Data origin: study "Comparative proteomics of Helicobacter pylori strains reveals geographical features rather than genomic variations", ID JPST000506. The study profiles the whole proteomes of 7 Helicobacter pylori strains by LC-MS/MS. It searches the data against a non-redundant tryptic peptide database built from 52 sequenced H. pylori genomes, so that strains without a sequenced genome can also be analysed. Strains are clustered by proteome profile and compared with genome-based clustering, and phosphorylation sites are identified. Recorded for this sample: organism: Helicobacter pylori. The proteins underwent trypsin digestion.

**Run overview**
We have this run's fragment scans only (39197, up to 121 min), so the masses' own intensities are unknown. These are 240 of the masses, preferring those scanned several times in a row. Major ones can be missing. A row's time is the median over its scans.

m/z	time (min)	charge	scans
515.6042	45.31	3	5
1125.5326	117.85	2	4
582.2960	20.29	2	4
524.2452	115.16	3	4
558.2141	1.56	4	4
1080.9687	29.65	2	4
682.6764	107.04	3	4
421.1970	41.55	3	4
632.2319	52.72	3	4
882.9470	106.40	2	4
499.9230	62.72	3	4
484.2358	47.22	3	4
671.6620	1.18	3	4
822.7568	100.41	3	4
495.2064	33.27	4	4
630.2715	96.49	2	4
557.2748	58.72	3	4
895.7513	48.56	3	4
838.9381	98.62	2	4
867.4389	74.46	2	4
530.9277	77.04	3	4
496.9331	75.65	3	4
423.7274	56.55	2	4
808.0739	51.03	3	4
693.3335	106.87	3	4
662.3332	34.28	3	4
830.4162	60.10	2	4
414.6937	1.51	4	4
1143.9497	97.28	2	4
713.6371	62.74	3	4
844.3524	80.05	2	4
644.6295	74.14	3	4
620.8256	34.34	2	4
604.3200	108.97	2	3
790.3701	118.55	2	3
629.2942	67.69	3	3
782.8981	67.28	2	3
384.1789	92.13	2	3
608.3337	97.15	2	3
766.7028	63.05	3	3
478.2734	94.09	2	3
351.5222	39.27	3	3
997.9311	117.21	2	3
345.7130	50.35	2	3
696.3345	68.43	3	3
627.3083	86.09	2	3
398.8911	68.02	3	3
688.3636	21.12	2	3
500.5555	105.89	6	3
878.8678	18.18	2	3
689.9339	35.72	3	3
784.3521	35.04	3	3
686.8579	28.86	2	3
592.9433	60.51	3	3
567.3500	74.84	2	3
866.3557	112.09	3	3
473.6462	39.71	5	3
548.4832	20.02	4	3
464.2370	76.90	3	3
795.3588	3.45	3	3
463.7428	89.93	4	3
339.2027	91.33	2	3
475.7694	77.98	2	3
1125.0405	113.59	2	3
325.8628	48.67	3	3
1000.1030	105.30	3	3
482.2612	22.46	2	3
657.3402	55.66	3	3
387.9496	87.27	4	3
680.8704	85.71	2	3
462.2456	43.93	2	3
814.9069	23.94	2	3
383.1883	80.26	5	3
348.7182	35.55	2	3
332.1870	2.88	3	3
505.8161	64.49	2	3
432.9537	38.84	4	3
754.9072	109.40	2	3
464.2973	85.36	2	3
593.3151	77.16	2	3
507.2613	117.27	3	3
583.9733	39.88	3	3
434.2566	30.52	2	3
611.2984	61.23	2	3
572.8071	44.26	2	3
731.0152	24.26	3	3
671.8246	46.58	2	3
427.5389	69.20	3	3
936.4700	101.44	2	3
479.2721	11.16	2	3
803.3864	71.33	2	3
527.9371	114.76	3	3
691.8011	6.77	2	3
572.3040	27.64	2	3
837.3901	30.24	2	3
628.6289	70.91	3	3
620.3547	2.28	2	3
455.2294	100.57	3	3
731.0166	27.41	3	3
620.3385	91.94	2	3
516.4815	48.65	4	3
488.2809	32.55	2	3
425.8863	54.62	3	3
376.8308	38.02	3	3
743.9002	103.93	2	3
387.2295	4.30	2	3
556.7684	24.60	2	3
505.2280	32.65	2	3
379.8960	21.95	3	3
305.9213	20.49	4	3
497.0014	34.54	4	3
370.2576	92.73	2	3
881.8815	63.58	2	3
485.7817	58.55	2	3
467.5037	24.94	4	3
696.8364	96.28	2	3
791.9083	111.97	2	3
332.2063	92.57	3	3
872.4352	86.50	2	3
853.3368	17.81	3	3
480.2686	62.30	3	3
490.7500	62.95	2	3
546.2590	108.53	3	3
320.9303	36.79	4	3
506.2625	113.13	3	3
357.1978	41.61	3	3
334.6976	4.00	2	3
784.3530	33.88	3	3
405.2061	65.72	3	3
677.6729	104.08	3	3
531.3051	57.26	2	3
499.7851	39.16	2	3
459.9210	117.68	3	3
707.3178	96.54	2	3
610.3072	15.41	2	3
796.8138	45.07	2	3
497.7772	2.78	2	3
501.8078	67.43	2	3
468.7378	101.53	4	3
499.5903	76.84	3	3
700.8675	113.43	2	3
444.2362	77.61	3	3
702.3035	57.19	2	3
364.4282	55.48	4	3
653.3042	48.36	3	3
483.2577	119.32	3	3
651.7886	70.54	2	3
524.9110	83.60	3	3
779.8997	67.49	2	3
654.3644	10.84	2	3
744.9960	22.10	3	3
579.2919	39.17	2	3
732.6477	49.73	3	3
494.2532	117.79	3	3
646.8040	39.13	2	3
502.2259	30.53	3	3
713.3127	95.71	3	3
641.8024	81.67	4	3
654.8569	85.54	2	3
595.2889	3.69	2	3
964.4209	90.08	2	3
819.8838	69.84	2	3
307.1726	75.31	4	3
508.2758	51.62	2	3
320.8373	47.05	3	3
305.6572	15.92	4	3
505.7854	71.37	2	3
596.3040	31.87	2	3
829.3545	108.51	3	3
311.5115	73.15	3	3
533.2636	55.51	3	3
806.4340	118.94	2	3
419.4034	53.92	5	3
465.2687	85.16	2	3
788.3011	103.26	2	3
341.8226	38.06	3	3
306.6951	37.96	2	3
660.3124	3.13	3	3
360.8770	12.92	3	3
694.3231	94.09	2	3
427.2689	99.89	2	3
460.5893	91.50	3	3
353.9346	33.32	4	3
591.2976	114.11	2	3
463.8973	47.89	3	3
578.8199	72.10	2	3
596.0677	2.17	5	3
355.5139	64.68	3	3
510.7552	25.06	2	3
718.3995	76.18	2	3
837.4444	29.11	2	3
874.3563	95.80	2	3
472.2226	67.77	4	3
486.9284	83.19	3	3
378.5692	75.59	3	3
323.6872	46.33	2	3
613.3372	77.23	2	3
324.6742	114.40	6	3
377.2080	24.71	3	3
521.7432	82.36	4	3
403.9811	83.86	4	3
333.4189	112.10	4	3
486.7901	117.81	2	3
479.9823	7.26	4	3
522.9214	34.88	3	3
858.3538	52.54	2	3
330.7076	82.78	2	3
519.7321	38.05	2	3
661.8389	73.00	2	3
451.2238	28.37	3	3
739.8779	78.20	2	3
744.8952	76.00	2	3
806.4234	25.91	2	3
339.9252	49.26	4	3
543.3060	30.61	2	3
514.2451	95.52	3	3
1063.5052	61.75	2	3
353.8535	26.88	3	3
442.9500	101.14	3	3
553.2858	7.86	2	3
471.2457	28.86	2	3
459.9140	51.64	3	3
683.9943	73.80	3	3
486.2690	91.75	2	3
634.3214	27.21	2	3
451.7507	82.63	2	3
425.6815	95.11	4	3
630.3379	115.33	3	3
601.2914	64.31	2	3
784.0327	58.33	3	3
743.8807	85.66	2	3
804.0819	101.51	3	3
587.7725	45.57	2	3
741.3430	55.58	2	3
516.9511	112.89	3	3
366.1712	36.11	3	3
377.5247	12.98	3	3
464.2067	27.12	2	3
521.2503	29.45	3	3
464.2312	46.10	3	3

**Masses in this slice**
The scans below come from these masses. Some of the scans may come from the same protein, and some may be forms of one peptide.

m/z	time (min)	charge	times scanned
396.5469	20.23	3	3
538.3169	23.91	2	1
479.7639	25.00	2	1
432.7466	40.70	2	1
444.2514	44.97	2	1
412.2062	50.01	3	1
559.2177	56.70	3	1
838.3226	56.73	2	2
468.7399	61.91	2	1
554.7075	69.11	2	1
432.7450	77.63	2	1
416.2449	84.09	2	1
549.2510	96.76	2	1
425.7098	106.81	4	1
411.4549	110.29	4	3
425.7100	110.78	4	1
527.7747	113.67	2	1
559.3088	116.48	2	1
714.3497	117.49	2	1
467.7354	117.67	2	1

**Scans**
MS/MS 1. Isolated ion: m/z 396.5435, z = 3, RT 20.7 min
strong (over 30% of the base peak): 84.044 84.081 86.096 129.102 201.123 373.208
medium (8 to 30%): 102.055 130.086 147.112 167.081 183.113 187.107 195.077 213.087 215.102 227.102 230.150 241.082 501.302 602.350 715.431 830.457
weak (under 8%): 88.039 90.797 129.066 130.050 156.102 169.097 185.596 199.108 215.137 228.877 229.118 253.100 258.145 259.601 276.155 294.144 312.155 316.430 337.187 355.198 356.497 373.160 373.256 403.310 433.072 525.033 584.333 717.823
Putative IDs:
#1 EEVDITKPEK (99%)
From: a variant or close relative of Fumarate reductase iron-sulfur subunit (frdB, O06914)
Peak identities: 147.11 = y1, 276.16 = y2, 373.21 = y3, 187.11 = y3(2+), 501.30 = y4, 602.35 = y5, 715.43 = y6, 830.46 = y7, 129.10 = y1-H2O, 130.09 = y1-NH3, 258.15 = y2-H2O, 355.20 = y3-H2O, 241.08 = b2-H2O, 102.06 = a1, 199.11 = internal-PE-CO, 201.12 = internal-EV-CO, 215.10 = internal-VD, 215.14 = internal-IT, 227.10 = internal-PE, 229.12 = internal-EV, 230.15 = internal-TK, 84.04 = Imm-E-H2O, 84.08 = Imm-K-NH3, 86.10 = Imm-L/I, 88.04 = Imm-D

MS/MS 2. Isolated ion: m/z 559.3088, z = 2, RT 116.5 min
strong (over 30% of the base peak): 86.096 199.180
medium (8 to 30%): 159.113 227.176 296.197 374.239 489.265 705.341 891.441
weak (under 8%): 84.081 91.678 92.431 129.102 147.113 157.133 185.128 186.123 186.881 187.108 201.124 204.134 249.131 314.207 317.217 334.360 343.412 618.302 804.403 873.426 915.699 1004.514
Putative IDs:
#1 LLSVSEN[Deamidated]GLGK (99%)
From: DNA gyrase subunit A (gyrA, A0A6S6PD79)
Peak identities: 147.11 = y1, 204.13 = y2, 317.22 = y3, 374.24 = y4, 489.27 = y5, 618.30 = y6, 705.34 = y7, 804.40 = y8, 891.44 = y9, 1004.51 = y10, 227.18 = b2, 314.21 = b3, 129.10 = y1-H2O, 186.12 = y2-H2O, 187.11 = y2-NH3, 873.43 = y9-H2O, 296.20 = b3-H2O, 199.18 = a2, 201.12 = internal-LS, 84.08 = Imm-K-NH3, 86.10 = Imm-L/I

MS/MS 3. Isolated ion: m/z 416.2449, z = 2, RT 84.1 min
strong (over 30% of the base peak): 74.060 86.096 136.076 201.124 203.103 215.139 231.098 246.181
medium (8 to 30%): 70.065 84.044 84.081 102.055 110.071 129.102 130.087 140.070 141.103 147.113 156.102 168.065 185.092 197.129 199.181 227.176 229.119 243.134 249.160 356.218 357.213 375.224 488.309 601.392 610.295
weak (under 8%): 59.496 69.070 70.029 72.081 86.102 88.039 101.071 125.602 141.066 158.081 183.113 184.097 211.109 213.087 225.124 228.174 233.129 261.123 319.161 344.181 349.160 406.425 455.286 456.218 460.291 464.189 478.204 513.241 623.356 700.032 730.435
Putative IDs:
#1 TELLEVK (99%)
From: DNA gyrase subunit A (gyrA, A0A6S6PD79)
Peak identities: 147.11 = y1, 246.18 = y2, 375.22 = y3, 488.31 = y4, 601.39 = y5, 730.44 = y6, 231.10 = b2, 344.18 = b3, 129.10 = y1-H2O, 130.09 = y1-NH3, 357.21 = y3-H2O, 213.09 = b2-H2O, 74.06 = a1, 203.10 = a2, 199.18 = internal-LL-CO, 201.12 = internal-EV-CO, 211.11 = internal-EV-H2O, 215.14 = internal-EL-CO, 225.12 = internal-EL-H2O, 227.18 = internal-LL, 229.12 = internal-EV, 243.13 = internal-EL, 356.22 = internal-ELL, 455.29 = internal-LLEV, 72.08 = Imm-V, 84.04 = Imm-E-H2O, 84.08 = Imm-K-NH3, 86.10 = Imm-L/I, 102.06 = Imm-E

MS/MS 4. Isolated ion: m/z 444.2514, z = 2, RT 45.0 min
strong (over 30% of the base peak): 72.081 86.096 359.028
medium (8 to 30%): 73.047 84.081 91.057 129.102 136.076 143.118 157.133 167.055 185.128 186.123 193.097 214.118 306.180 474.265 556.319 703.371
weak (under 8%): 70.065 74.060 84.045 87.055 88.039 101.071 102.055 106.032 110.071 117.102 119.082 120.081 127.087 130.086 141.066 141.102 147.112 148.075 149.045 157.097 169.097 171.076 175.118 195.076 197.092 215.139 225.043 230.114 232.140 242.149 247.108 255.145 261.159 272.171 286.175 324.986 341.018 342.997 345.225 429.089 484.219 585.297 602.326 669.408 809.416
Putative IDs:
#1 ALTQELGR (99%)
From: Ribonuclease Y (rny, O25455)
Peak identities: 175.12 = y1, 232.14 = y2, 345.23 = y3, 474.27 = y4, 602.33 = y5, 703.37 = y6, 185.13 = b2, 286.18 = b3, 585.30 = y5-NH3, 157.13 = a2, 74.06 = Imm-T, 84.05 = Imm-E-H2O, 86.10 = Imm-L/I, 101.07 = Imm-Q, 102.06 = Imm-E

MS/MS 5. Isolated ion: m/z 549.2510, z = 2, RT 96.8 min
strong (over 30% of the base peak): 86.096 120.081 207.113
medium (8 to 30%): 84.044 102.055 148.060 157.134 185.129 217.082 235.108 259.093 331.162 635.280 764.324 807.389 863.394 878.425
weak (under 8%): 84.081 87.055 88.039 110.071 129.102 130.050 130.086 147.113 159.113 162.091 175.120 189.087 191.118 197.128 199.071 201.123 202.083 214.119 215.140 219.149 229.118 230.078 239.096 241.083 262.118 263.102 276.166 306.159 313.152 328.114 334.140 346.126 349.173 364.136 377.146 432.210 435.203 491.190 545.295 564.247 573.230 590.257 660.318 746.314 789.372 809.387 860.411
Putative IDs:
#1 SFVEAEEMR (99%)
From: a variant or close relative of Ribonuclease Y (rny, O25455)
Peak identities: 175.12 = y1, 306.16 = y2, 435.20 = y3, 564.25 = y4, 635.28 = y5, 764.32 = y6, 863.39 = y7, 235.11 = b2, 746.31 = y6-H2O, 207.11 = a2, 84.04 = Imm-E-H2O, 102.06 = Imm-E, 120.08 = Imm-F

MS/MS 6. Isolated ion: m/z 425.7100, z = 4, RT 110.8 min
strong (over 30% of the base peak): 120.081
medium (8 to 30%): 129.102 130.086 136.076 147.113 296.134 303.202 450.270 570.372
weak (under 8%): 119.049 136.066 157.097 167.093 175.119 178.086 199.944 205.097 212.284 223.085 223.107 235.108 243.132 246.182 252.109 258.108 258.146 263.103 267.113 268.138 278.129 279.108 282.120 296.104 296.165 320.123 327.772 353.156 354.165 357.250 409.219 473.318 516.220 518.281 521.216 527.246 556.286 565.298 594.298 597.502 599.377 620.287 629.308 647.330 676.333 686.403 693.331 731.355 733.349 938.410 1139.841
Putative IDs:
#1 [Carbamidomethyl]-THIGQHQEFDFGVK (60%)
#2 TH[Carbamidomethyl]IGQHQEFDFGVK (10%)
Positional isomers that this scan does not fully resolve.
From: Outer membrane protein (AM496_06810, A0ABD4B4A8), if the peptide is right
Peak identities (top candidate): 147.11 = y1, 246.18 = y2, 303.20 = y3, 450.27 = y4, 565.30 = y5, 296.13 = b2, 409.22 = b3, 594.30 = b5, 731.36 = b6, 129.10 = y1-H2O, 130.09 = y1-NH3, 268.14 = a2, 157.10 = internal-GV, 205.10 = internal-FG, 235.11 = internal-FD-CO, 258.11 = internal-QE, 263.10 = internal-FD, 320.12 = internal-DFG, 120.08 = Imm-F

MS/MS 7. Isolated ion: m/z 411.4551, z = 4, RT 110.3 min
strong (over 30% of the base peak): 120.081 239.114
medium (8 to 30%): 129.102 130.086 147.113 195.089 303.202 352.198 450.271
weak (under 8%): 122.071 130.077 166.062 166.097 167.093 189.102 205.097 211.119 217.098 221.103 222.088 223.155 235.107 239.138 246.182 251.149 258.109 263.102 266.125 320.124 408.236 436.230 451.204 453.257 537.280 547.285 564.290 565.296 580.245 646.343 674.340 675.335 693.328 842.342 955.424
Putative IDs:
#1 THIGQHQEFDFGVK (99%)
From: Outer membrane protein (AM496_06810, A0ABD4B4A8)
Peak identities: 147.11 = y1, 246.18 = y2, 303.20 = y3, 450.27 = y4, 565.30 = y5, 239.11 = b2, 352.20 = b3, 537.28 = b5, 674.34 = b6, 129.10 = y1-H2O, 130.09 = y1-NH3, 547.29 = y5-H2O, 221.10 = b2-H2O, 211.12 = a2, 646.34 = a6, 205.10 = internal-FG, 223.16 = internal-HI-CO, 235.11 = internal-FD-CO, 251.15 = internal-HI, 258.11 = internal-QE, 263.10 = internal-FD, 266.13 = internal-QH, 320.12 = internal-DFG, 436.23 = internal-HIGQ, 451.20 = internal-GQHQ, 120.08 = Imm-F

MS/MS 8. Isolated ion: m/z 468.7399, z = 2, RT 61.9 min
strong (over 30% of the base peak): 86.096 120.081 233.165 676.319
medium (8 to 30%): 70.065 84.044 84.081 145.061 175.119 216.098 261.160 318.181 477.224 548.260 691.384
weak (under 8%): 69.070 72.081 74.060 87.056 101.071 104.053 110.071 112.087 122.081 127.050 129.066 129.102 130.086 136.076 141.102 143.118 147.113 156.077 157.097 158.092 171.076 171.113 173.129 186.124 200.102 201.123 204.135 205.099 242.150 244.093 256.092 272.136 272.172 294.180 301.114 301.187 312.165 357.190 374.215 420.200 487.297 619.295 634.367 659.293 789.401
Putative IDs:
#1 FIGAAGMNR (99%)
From: Fumarate reductase iron-sulfur subunit (frdB, O06914)
Peak identities: 175.12 = y1, 420.20 = y3, 477.22 = y4, 548.26 = y5, 619.30 = y6, 676.32 = y7, 789.40 = y8, 261.16 = b2, 318.18 = b3, 158.09 = y1-NH3, 272.14 = y2-NH3, 659.29 = y7-NH3, 233.17 = a2, 101.07 = internal-GA-CO, 129.07 = internal-GA, 143.12 = internal-IG-CO, 171.11 = internal-IG, 200.10 = internal-GAA, 242.15 = internal-IGA, 86.10 = Imm-L/I, 87.06 = Imm-N, 104.05 = Imm-M, 112.09 = Imm-R-NH3, 120.08 = Imm-F

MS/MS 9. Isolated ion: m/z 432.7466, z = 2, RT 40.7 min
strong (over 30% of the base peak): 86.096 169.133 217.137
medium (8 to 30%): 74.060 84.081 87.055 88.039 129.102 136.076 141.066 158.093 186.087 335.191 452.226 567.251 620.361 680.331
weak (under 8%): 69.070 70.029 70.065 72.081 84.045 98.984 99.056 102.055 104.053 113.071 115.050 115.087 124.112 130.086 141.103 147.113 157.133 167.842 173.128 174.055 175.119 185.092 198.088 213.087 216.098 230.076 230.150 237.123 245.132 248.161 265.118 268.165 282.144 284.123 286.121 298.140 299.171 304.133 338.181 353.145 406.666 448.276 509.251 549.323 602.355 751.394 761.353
Putative IDs:
#1 IMATLSTK (99%)
From: DNA gyrase subunit A (gyrA, A0A6S6PD79)
Peak identities: 147.11 = y1, 248.16 = y2, 335.19 = y3, 448.28 = y4, 549.32 = y5, 620.36 = y6, 751.39 = y7, 245.13 = b2, 129.10 = y1-H2O, 130.09 = y1-NH3, 230.15 = y2-H2O, 602.36 = y6-H2O, 217.14 = a2, 286.12 = internal-MAT-H2O, 304.13 = internal-MAT, 74.06 = Imm-T, 84.08 = Imm-K-NH3, 86.10 = Imm-L/I, 104.05 = Imm-M

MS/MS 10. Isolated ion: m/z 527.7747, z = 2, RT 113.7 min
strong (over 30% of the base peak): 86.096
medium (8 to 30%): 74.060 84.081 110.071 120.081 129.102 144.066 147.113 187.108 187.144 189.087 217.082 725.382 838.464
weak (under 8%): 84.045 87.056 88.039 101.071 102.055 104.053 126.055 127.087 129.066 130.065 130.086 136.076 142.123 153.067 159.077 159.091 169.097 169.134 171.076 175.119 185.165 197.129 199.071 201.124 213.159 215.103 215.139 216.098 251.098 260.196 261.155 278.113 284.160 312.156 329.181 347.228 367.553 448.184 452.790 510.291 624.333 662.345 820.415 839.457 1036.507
Putative IDs:
#1 DTLTNYSLK (99%)
From: a variant or close relative of Exonuclease (BB406_02175, A0AAE5NZJ4)
Peak identities: 147.11 = y1, 260.20 = y2, 347.23 = y3, 510.29 = y4, 624.33 = y5, 725.38 = y6, 838.46 = y7, 217.08 = b2, 129.10 = y1-H2O, 130.09 = y1-NH3, 199.07 = b2-H2O, 312.16 = b3-H2O, 88.04 = a1, 189.09 = a2, 187.14 = internal-TL-CO, 197.13 = internal-TL-H2O, 201.12 = internal-SL, 215.14 = internal-TL, 216.10 = internal-TN, 278.11 = internal-NY, 329.18 = internal-LTN, 74.06 = Imm-T, 84.08 = Imm-K-NH3, 86.10 = Imm-L/I, 87.06 = Imm-N, 136.08 = Imm-Y

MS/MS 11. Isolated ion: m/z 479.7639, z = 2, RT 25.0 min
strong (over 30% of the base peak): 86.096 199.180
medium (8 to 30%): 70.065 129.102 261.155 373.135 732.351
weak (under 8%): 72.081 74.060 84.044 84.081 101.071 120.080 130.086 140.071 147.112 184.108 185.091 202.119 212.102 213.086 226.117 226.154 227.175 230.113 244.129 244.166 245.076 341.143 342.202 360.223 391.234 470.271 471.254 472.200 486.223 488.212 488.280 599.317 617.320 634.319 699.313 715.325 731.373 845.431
Putative IDs:
#1 LLN[Deamidated]EQVNK (99%)
From: Ferritin (BB432_03025, A0A0J8H1R0)
Peak identities: 147.11 = y1, 261.16 = y2, 360.22 = y3, 488.28 = y4, 617.32 = y5, 732.35 = y6, 845.43 = y7, 227.18 = b2, 342.20 = b3, 129.10 = y1-H2O, 130.09 = y1-NH3, 244.13 = y2-NH3, 470.27 = y4-H2O, 599.32 = y5-H2O, 715.33 = y6-NH3, 199.18 = a2, 245.08 = internal-N[Deamidated]E, 373.14 = internal-N[Deamidated]EQ, 472.20 = internal-N[Deamidated]EQV, 72.08 = Imm-V, 84.04 = Imm-E-H2O, 84.08 = Imm-K-NH3, 86.10 = Imm-L/I, 101.07 = Imm-Q

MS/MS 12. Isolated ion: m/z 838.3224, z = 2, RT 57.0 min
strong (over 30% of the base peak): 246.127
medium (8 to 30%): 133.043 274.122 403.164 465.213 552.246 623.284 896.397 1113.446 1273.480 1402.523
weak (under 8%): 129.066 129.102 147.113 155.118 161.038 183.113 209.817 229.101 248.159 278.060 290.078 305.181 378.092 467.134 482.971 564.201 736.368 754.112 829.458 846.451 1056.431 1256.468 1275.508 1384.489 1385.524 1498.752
Putative IDs:
#1 C[Carbamidomethyl]IEC[Carbamidomethyl]GC[Carbamidomethyl]C[Carbamidomethyl]IASC[Carbamidomethyl]GTK (99%)
From: Fumarate reductase iron-sulfur subunit (frdB, O06914)
Peak identities: 147.11 = y1, 248.16 = y2, 305.18 = y3, 465.21 = y4, 552.25 = y5, 623.28 = y6, 736.37 = y7, 896.40 = y8, 1056.43 = y9, 1113.45 = y10, 1273.48 = y11, 1402.52 = y12, 274.12 = b2, 403.16 = b3, 129.10 = y1-H2O, 133.04 = a1, 246.13 = a2, 290.08 = internal-EC[Carbamidomethyl], 378.09 = internal-C[Carbamidomethyl]GC[Carbamidomethyl]

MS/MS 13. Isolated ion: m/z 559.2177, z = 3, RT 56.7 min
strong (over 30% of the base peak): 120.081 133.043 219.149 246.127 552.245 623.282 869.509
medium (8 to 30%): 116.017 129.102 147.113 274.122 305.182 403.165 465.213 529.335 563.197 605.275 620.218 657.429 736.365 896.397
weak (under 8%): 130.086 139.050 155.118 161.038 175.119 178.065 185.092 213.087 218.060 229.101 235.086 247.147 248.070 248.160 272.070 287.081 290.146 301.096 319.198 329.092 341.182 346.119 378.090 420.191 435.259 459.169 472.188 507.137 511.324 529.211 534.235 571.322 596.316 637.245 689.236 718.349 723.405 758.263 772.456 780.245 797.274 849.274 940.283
The same neutral mass as scan 12, in a different charge state and at about the same time. Recurring here: scan 12's y1, y2, y3, y4, y5, y6, y7 and y8.
Putative IDs:
#1 C[Carbamidomethyl]IEC[Carbamidomethyl]GC[Carbamidomethyl]C[Carbamidomethyl]IASC[Carbamidomethyl]GTK (99%)
From: Fumarate reductase iron-sulfur subunit (frdB, O06914)
Peak identities: 147.11 = y1, 248.16 = y2, 305.18 = y3, 465.21 = y4, 552.25 = y5, 623.28 = y6, 736.37 = y7, 896.40 = y8, 637.25 = y11(2+), 274.12 = b2, 403.17 = b3, 563.20 = b4, 620.22 = b5, 780.25 = b6, 940.28 = b7, 129.10 = y1-H2O, 130.09 = y1-NH3, 534.24 = y5-H2O, 605.28 = y6-H2O, 718.35 = y7-H2O, 133.04 = a1, 246.13 = a2, 218.06 = internal-C[Carbamidomethyl]G, 248.07 = internal-SC[Carbamidomethyl], 378.09 = internal-C[Carbamidomethyl]GC[Carbamidomethyl]

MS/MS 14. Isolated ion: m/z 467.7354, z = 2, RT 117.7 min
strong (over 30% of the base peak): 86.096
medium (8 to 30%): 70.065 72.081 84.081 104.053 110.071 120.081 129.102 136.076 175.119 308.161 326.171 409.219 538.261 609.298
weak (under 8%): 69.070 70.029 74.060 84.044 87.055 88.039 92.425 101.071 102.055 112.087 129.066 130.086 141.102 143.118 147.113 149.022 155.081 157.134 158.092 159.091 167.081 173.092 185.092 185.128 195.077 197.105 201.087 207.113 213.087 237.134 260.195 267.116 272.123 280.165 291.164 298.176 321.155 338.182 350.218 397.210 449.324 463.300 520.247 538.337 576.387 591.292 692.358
Putative IDs:
#1 [Gln->pyro-Glu]-QTLAEAYR (99%)
From: DNA gyrase subunit A (gyrA, A0A6S6PD79)
Peak identities: 175.12 = y1, 338.18 = y2, 409.22 = y3, 538.26 = y4, 609.30 = y5, 213.09 = b2, 326.17 = b3, 397.21 = b4, 158.09 = y1-NH3, 321.16 = y2-NH3, 520.25 = y4-H2O, 591.29 = y5-H2O, 195.08 = b2-H2O, 308.16 = b3-H2O, 84.04 = a1, 185.09 = a2, 298.18 = a3, 157.13 = internal-LA-CO, 173.09 = internal-AE-CO, 185.13 = internal-LA, 201.09 = internal-AE, 272.12 = internal-AEA, 74.06 = Imm-T, 86.10 = Imm-L/I, 101.07 = Imm-Q, 102.06 = Imm-E, 112.09 = Imm-R-NH3, 136.08 = Imm-Y

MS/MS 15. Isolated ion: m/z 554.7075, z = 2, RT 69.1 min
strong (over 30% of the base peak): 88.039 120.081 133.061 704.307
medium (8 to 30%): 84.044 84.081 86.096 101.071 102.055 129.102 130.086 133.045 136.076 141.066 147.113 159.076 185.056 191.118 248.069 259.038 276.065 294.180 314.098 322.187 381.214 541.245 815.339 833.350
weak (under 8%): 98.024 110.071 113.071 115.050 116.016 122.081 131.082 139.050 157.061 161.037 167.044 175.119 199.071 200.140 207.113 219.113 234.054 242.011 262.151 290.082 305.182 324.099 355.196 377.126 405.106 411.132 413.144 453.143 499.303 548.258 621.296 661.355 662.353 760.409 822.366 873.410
Putative IDs:
#1 DC[Carbamidomethyl]EYC[Carbamidomethyl]SFK (99%)
From: Exonuclease (BB406_02175, A0AAE5NZJ4)
Peak identities: 147.11 = y1, 294.18 = y2, 381.21 = y3, 541.25 = y4, 704.31 = y5, 833.35 = y6, 276.07 = b2, 405.11 = b3, 129.10 = y1-H2O, 130.09 = y1-NH3, 815.34 = y6-H2O, 88.04 = a1, 248.07 = a2, 411.13 = internal-YC[Carbamidomethyl]S, 453.14 = internal-C[Carbamidomethyl]EY, 84.04 = Imm-E-H2O, 84.08 = Imm-K-NH3, 102.06 = Imm-E, 120.08 = Imm-F, 133.05 = Imm-C(cam), 136.08 = Imm-Y

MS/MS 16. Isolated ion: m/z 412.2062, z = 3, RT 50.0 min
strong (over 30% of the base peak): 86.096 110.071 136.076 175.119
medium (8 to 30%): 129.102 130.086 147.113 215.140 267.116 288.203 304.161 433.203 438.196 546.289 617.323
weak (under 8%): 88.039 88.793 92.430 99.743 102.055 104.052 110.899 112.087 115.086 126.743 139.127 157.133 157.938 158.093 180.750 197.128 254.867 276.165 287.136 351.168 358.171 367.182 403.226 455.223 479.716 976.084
Putative IDs:
#1 DKNPYALEER (99%)
From: Exonuclease (BB406_02175, A0AAE5NZJ4)
Peak identities: 175.12 = y1, 304.16 = y2, 433.20 = y3, 546.29 = y4, 617.32 = y5, 358.17 = b3, 455.22 = b4, 158.09 = y1-NH3, 287.14 = y2-NH3, 438.20 = b4-NH3, 88.04 = a1, 86.10 = Imm-L/I, 102.06 = Imm-E, 112.09 = Imm-R-NH3, 136.08 = Imm-Y

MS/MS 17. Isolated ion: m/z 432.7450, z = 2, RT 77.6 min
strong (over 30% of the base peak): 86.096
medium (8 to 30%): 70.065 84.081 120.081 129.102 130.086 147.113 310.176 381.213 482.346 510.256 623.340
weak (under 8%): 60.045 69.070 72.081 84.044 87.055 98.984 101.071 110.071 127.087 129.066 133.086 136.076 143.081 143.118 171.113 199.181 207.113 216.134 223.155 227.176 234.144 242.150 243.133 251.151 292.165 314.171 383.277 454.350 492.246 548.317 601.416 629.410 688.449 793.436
Putative IDs:
#1 AGIIEAYK (99%)
From: DNA gyrase subunit A (gyrA, A0A6S6PD79)
Peak identities: 147.11 = y1, 310.18 = y2, 381.21 = y3, 510.26 = y4, 623.34 = y5, 129.07 = b2, 242.15 = b3, 129.10 = y1-H2O, 130.09 = y1-NH3, 292.17 = y2-H2O, 492.25 = y4-H2O, 101.07 = a2, 143.12 = internal-GI-CO, 171.11 = internal-GI, 199.18 = internal-II-CO, 227.18 = internal-II, 243.13 = internal-IE, 314.17 = internal-IEA, 84.04 = Imm-E-H2O, 84.08 = Imm-K-NH3, 86.10 = Imm-L/I, 136.08 = Imm-Y

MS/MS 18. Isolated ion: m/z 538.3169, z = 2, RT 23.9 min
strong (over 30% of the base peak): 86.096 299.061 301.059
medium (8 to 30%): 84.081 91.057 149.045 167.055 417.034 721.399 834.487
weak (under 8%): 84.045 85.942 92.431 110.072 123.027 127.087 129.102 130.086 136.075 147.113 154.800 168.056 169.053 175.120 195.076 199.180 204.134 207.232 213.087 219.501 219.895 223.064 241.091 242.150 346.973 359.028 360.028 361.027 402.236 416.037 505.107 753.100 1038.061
Putative IDs: unidentified

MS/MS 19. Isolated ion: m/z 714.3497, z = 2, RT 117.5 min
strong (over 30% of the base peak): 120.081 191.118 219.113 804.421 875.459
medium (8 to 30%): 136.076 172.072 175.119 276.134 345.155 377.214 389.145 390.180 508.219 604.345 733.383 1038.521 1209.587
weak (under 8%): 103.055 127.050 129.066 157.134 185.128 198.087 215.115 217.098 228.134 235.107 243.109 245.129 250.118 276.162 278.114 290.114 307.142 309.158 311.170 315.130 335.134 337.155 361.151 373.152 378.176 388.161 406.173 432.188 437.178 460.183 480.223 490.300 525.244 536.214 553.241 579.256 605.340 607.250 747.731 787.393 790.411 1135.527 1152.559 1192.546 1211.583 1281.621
Putative IDs:
#1 FAGNYAAENLTTR (99%)
From: Ribonuclease Y (rny, O25455)
Peak identities: 175.12 = y1, 377.21 = y3, 490.30 = y4, 604.35 = y5, 733.38 = y6, 804.42 = y7, 875.46 = y8, 1038.52 = y9, 1152.56 = y10, 1209.59 = y11, 219.11 = b2, 276.13 = b3, 390.18 = b4, 553.24 = b5, 787.39 = y7-NH3, 373.15 = b4-NH3, 536.21 = b5-NH3, 607.25 = b6-NH3, 191.12 = a2, 525.24 = a5, 129.07 = internal-AG, 172.07 = internal-GN, 228.13 = internal-NL, 235.11 = internal-YA, 243.11 = internal-AGN, 250.12 = internal-NY-CO, 278.11 = internal-NY, 315.13 = internal-AEN, 335.13 = internal-GNY, 406.17 = internal-AGNY, 120.08 = Imm-F, 136.08 = Imm-Y

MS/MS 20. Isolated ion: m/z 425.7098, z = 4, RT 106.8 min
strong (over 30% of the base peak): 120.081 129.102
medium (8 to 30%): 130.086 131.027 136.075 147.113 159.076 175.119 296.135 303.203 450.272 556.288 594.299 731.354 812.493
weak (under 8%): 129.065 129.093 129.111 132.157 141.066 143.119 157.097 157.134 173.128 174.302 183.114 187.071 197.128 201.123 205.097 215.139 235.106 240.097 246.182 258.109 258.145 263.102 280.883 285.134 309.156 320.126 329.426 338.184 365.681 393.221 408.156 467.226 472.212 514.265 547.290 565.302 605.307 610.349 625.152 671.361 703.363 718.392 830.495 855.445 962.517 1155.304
Compared with scan 7, this peptide measures about 57.02 Da heavier. Recurring here: scan 7's y1, y2, y3, y4 and y5. Moved by the same mass: that scan's b2 to 296.14, b5 to 594.30, b6 to 731.35.
Putative IDs:
#1 [Carbamidomethyl]-THIGQHQEFDFGVK (90%)
From: Outer membrane protein (AM496_06810, A0ABD4B4A8)
Peak identities: 147.11 = y1, 246.18 = y2, 303.20 = y3, 450.27 = y4, 565.30 = y5, 159.08 = b1, 296.14 = b2, 594.30 = b5, 731.35 = b6, 129.10 = y1-H2O, 130.09 = y1-NH3, 547.29 = y5-H2O, 703.36 = a6, 157.10 = internal-GV, 205.10 = internal-FG, 235.11 = internal-FD-CO, 240.10 = internal-QE-H2O, 258.11 = internal-QE, 263.10 = internal-FD, 320.13 = internal-DFG, 120.08 = Imm-F

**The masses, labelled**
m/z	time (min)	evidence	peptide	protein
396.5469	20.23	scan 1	EEVDITKPEK	a variant or close relative of frdB
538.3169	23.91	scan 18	unknown	-
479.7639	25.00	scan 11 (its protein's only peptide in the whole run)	LLN[Deamidated]EQVNK	Ferritin (A0A0J8H1R0) (rests on one peptide)
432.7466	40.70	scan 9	IMATLSTK	gyrA
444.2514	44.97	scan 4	ALTQELGR	rny
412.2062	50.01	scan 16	DKNPYALEER	Exonuclease (A0AAE5NZJ4)
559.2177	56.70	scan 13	C[Carbamidomethyl]IEC[Carbamidomethyl]GC[Carbamidomethyl]C[Carbamidomethyl]IASC[Carbamidomethyl]GTK	frdB
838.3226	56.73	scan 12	C[Carbamidomethyl]IEC[Carbamidomethyl]GC[Carbamidomethyl]C[Carbamidomethyl]IASC[Carbamidomethyl]GTK	frdB
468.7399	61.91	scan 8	FIGAAGMNR	frdB
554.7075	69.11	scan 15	DC[Carbamidomethyl]EYC[Carbamidomethyl]SFK	Exonuclease (A0AAE5NZJ4)
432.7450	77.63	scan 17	AGIIEAYK	gyrA
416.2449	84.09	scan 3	TELLEVK	gyrA
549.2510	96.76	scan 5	SFVEAEEMR	a variant or close relative of rny
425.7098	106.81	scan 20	[Carbamidomethyl]-THIGQHQEFDFGVK	Outer membrane protein (A0ABD4B4A8)
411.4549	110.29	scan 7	THIGQHQEFDFGVK	Outer membrane protein (A0ABD4B4A8)
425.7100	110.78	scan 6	[Carbamidomethyl]-THIGQHQEFDFGVK (uncertain)	Outer membrane protein (A0ABD4B4A8), if the peptide is right
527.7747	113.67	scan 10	DTLTNYSLK	a variant or close relative of Exonuclease (A0AAE5NZJ4)
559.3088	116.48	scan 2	LLSVSEN[Deamidated]GLGK	gyrA
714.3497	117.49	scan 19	FAGNYAAENLTTR	rny
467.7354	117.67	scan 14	[Gln->pyro-Glu]-QTLAEAYR	gyrA

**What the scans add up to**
- Scans 1, 8, 12 and 13: 3 peptides of Fumarate reductase iron-sulfur subunit (frdB, O06914) or of its close relatives.
- Scans 2, 3, 9, 14 and 17: 5 peptides of DNA gyrase subunit A (gyrA, A0A6S6PD79). These scans cover residues 231-238, 472-478, 599-606 and 714-732 of its 827 residues.
- Scans 4, 5 and 19: 3 peptides of Ribonuclease Y (rny, O25455) or of its close relatives.
- Scans 10, 15 and 16: 3 peptides of Exonuclease (BB406_02175, A0AAE5NZJ4) or of its close relatives.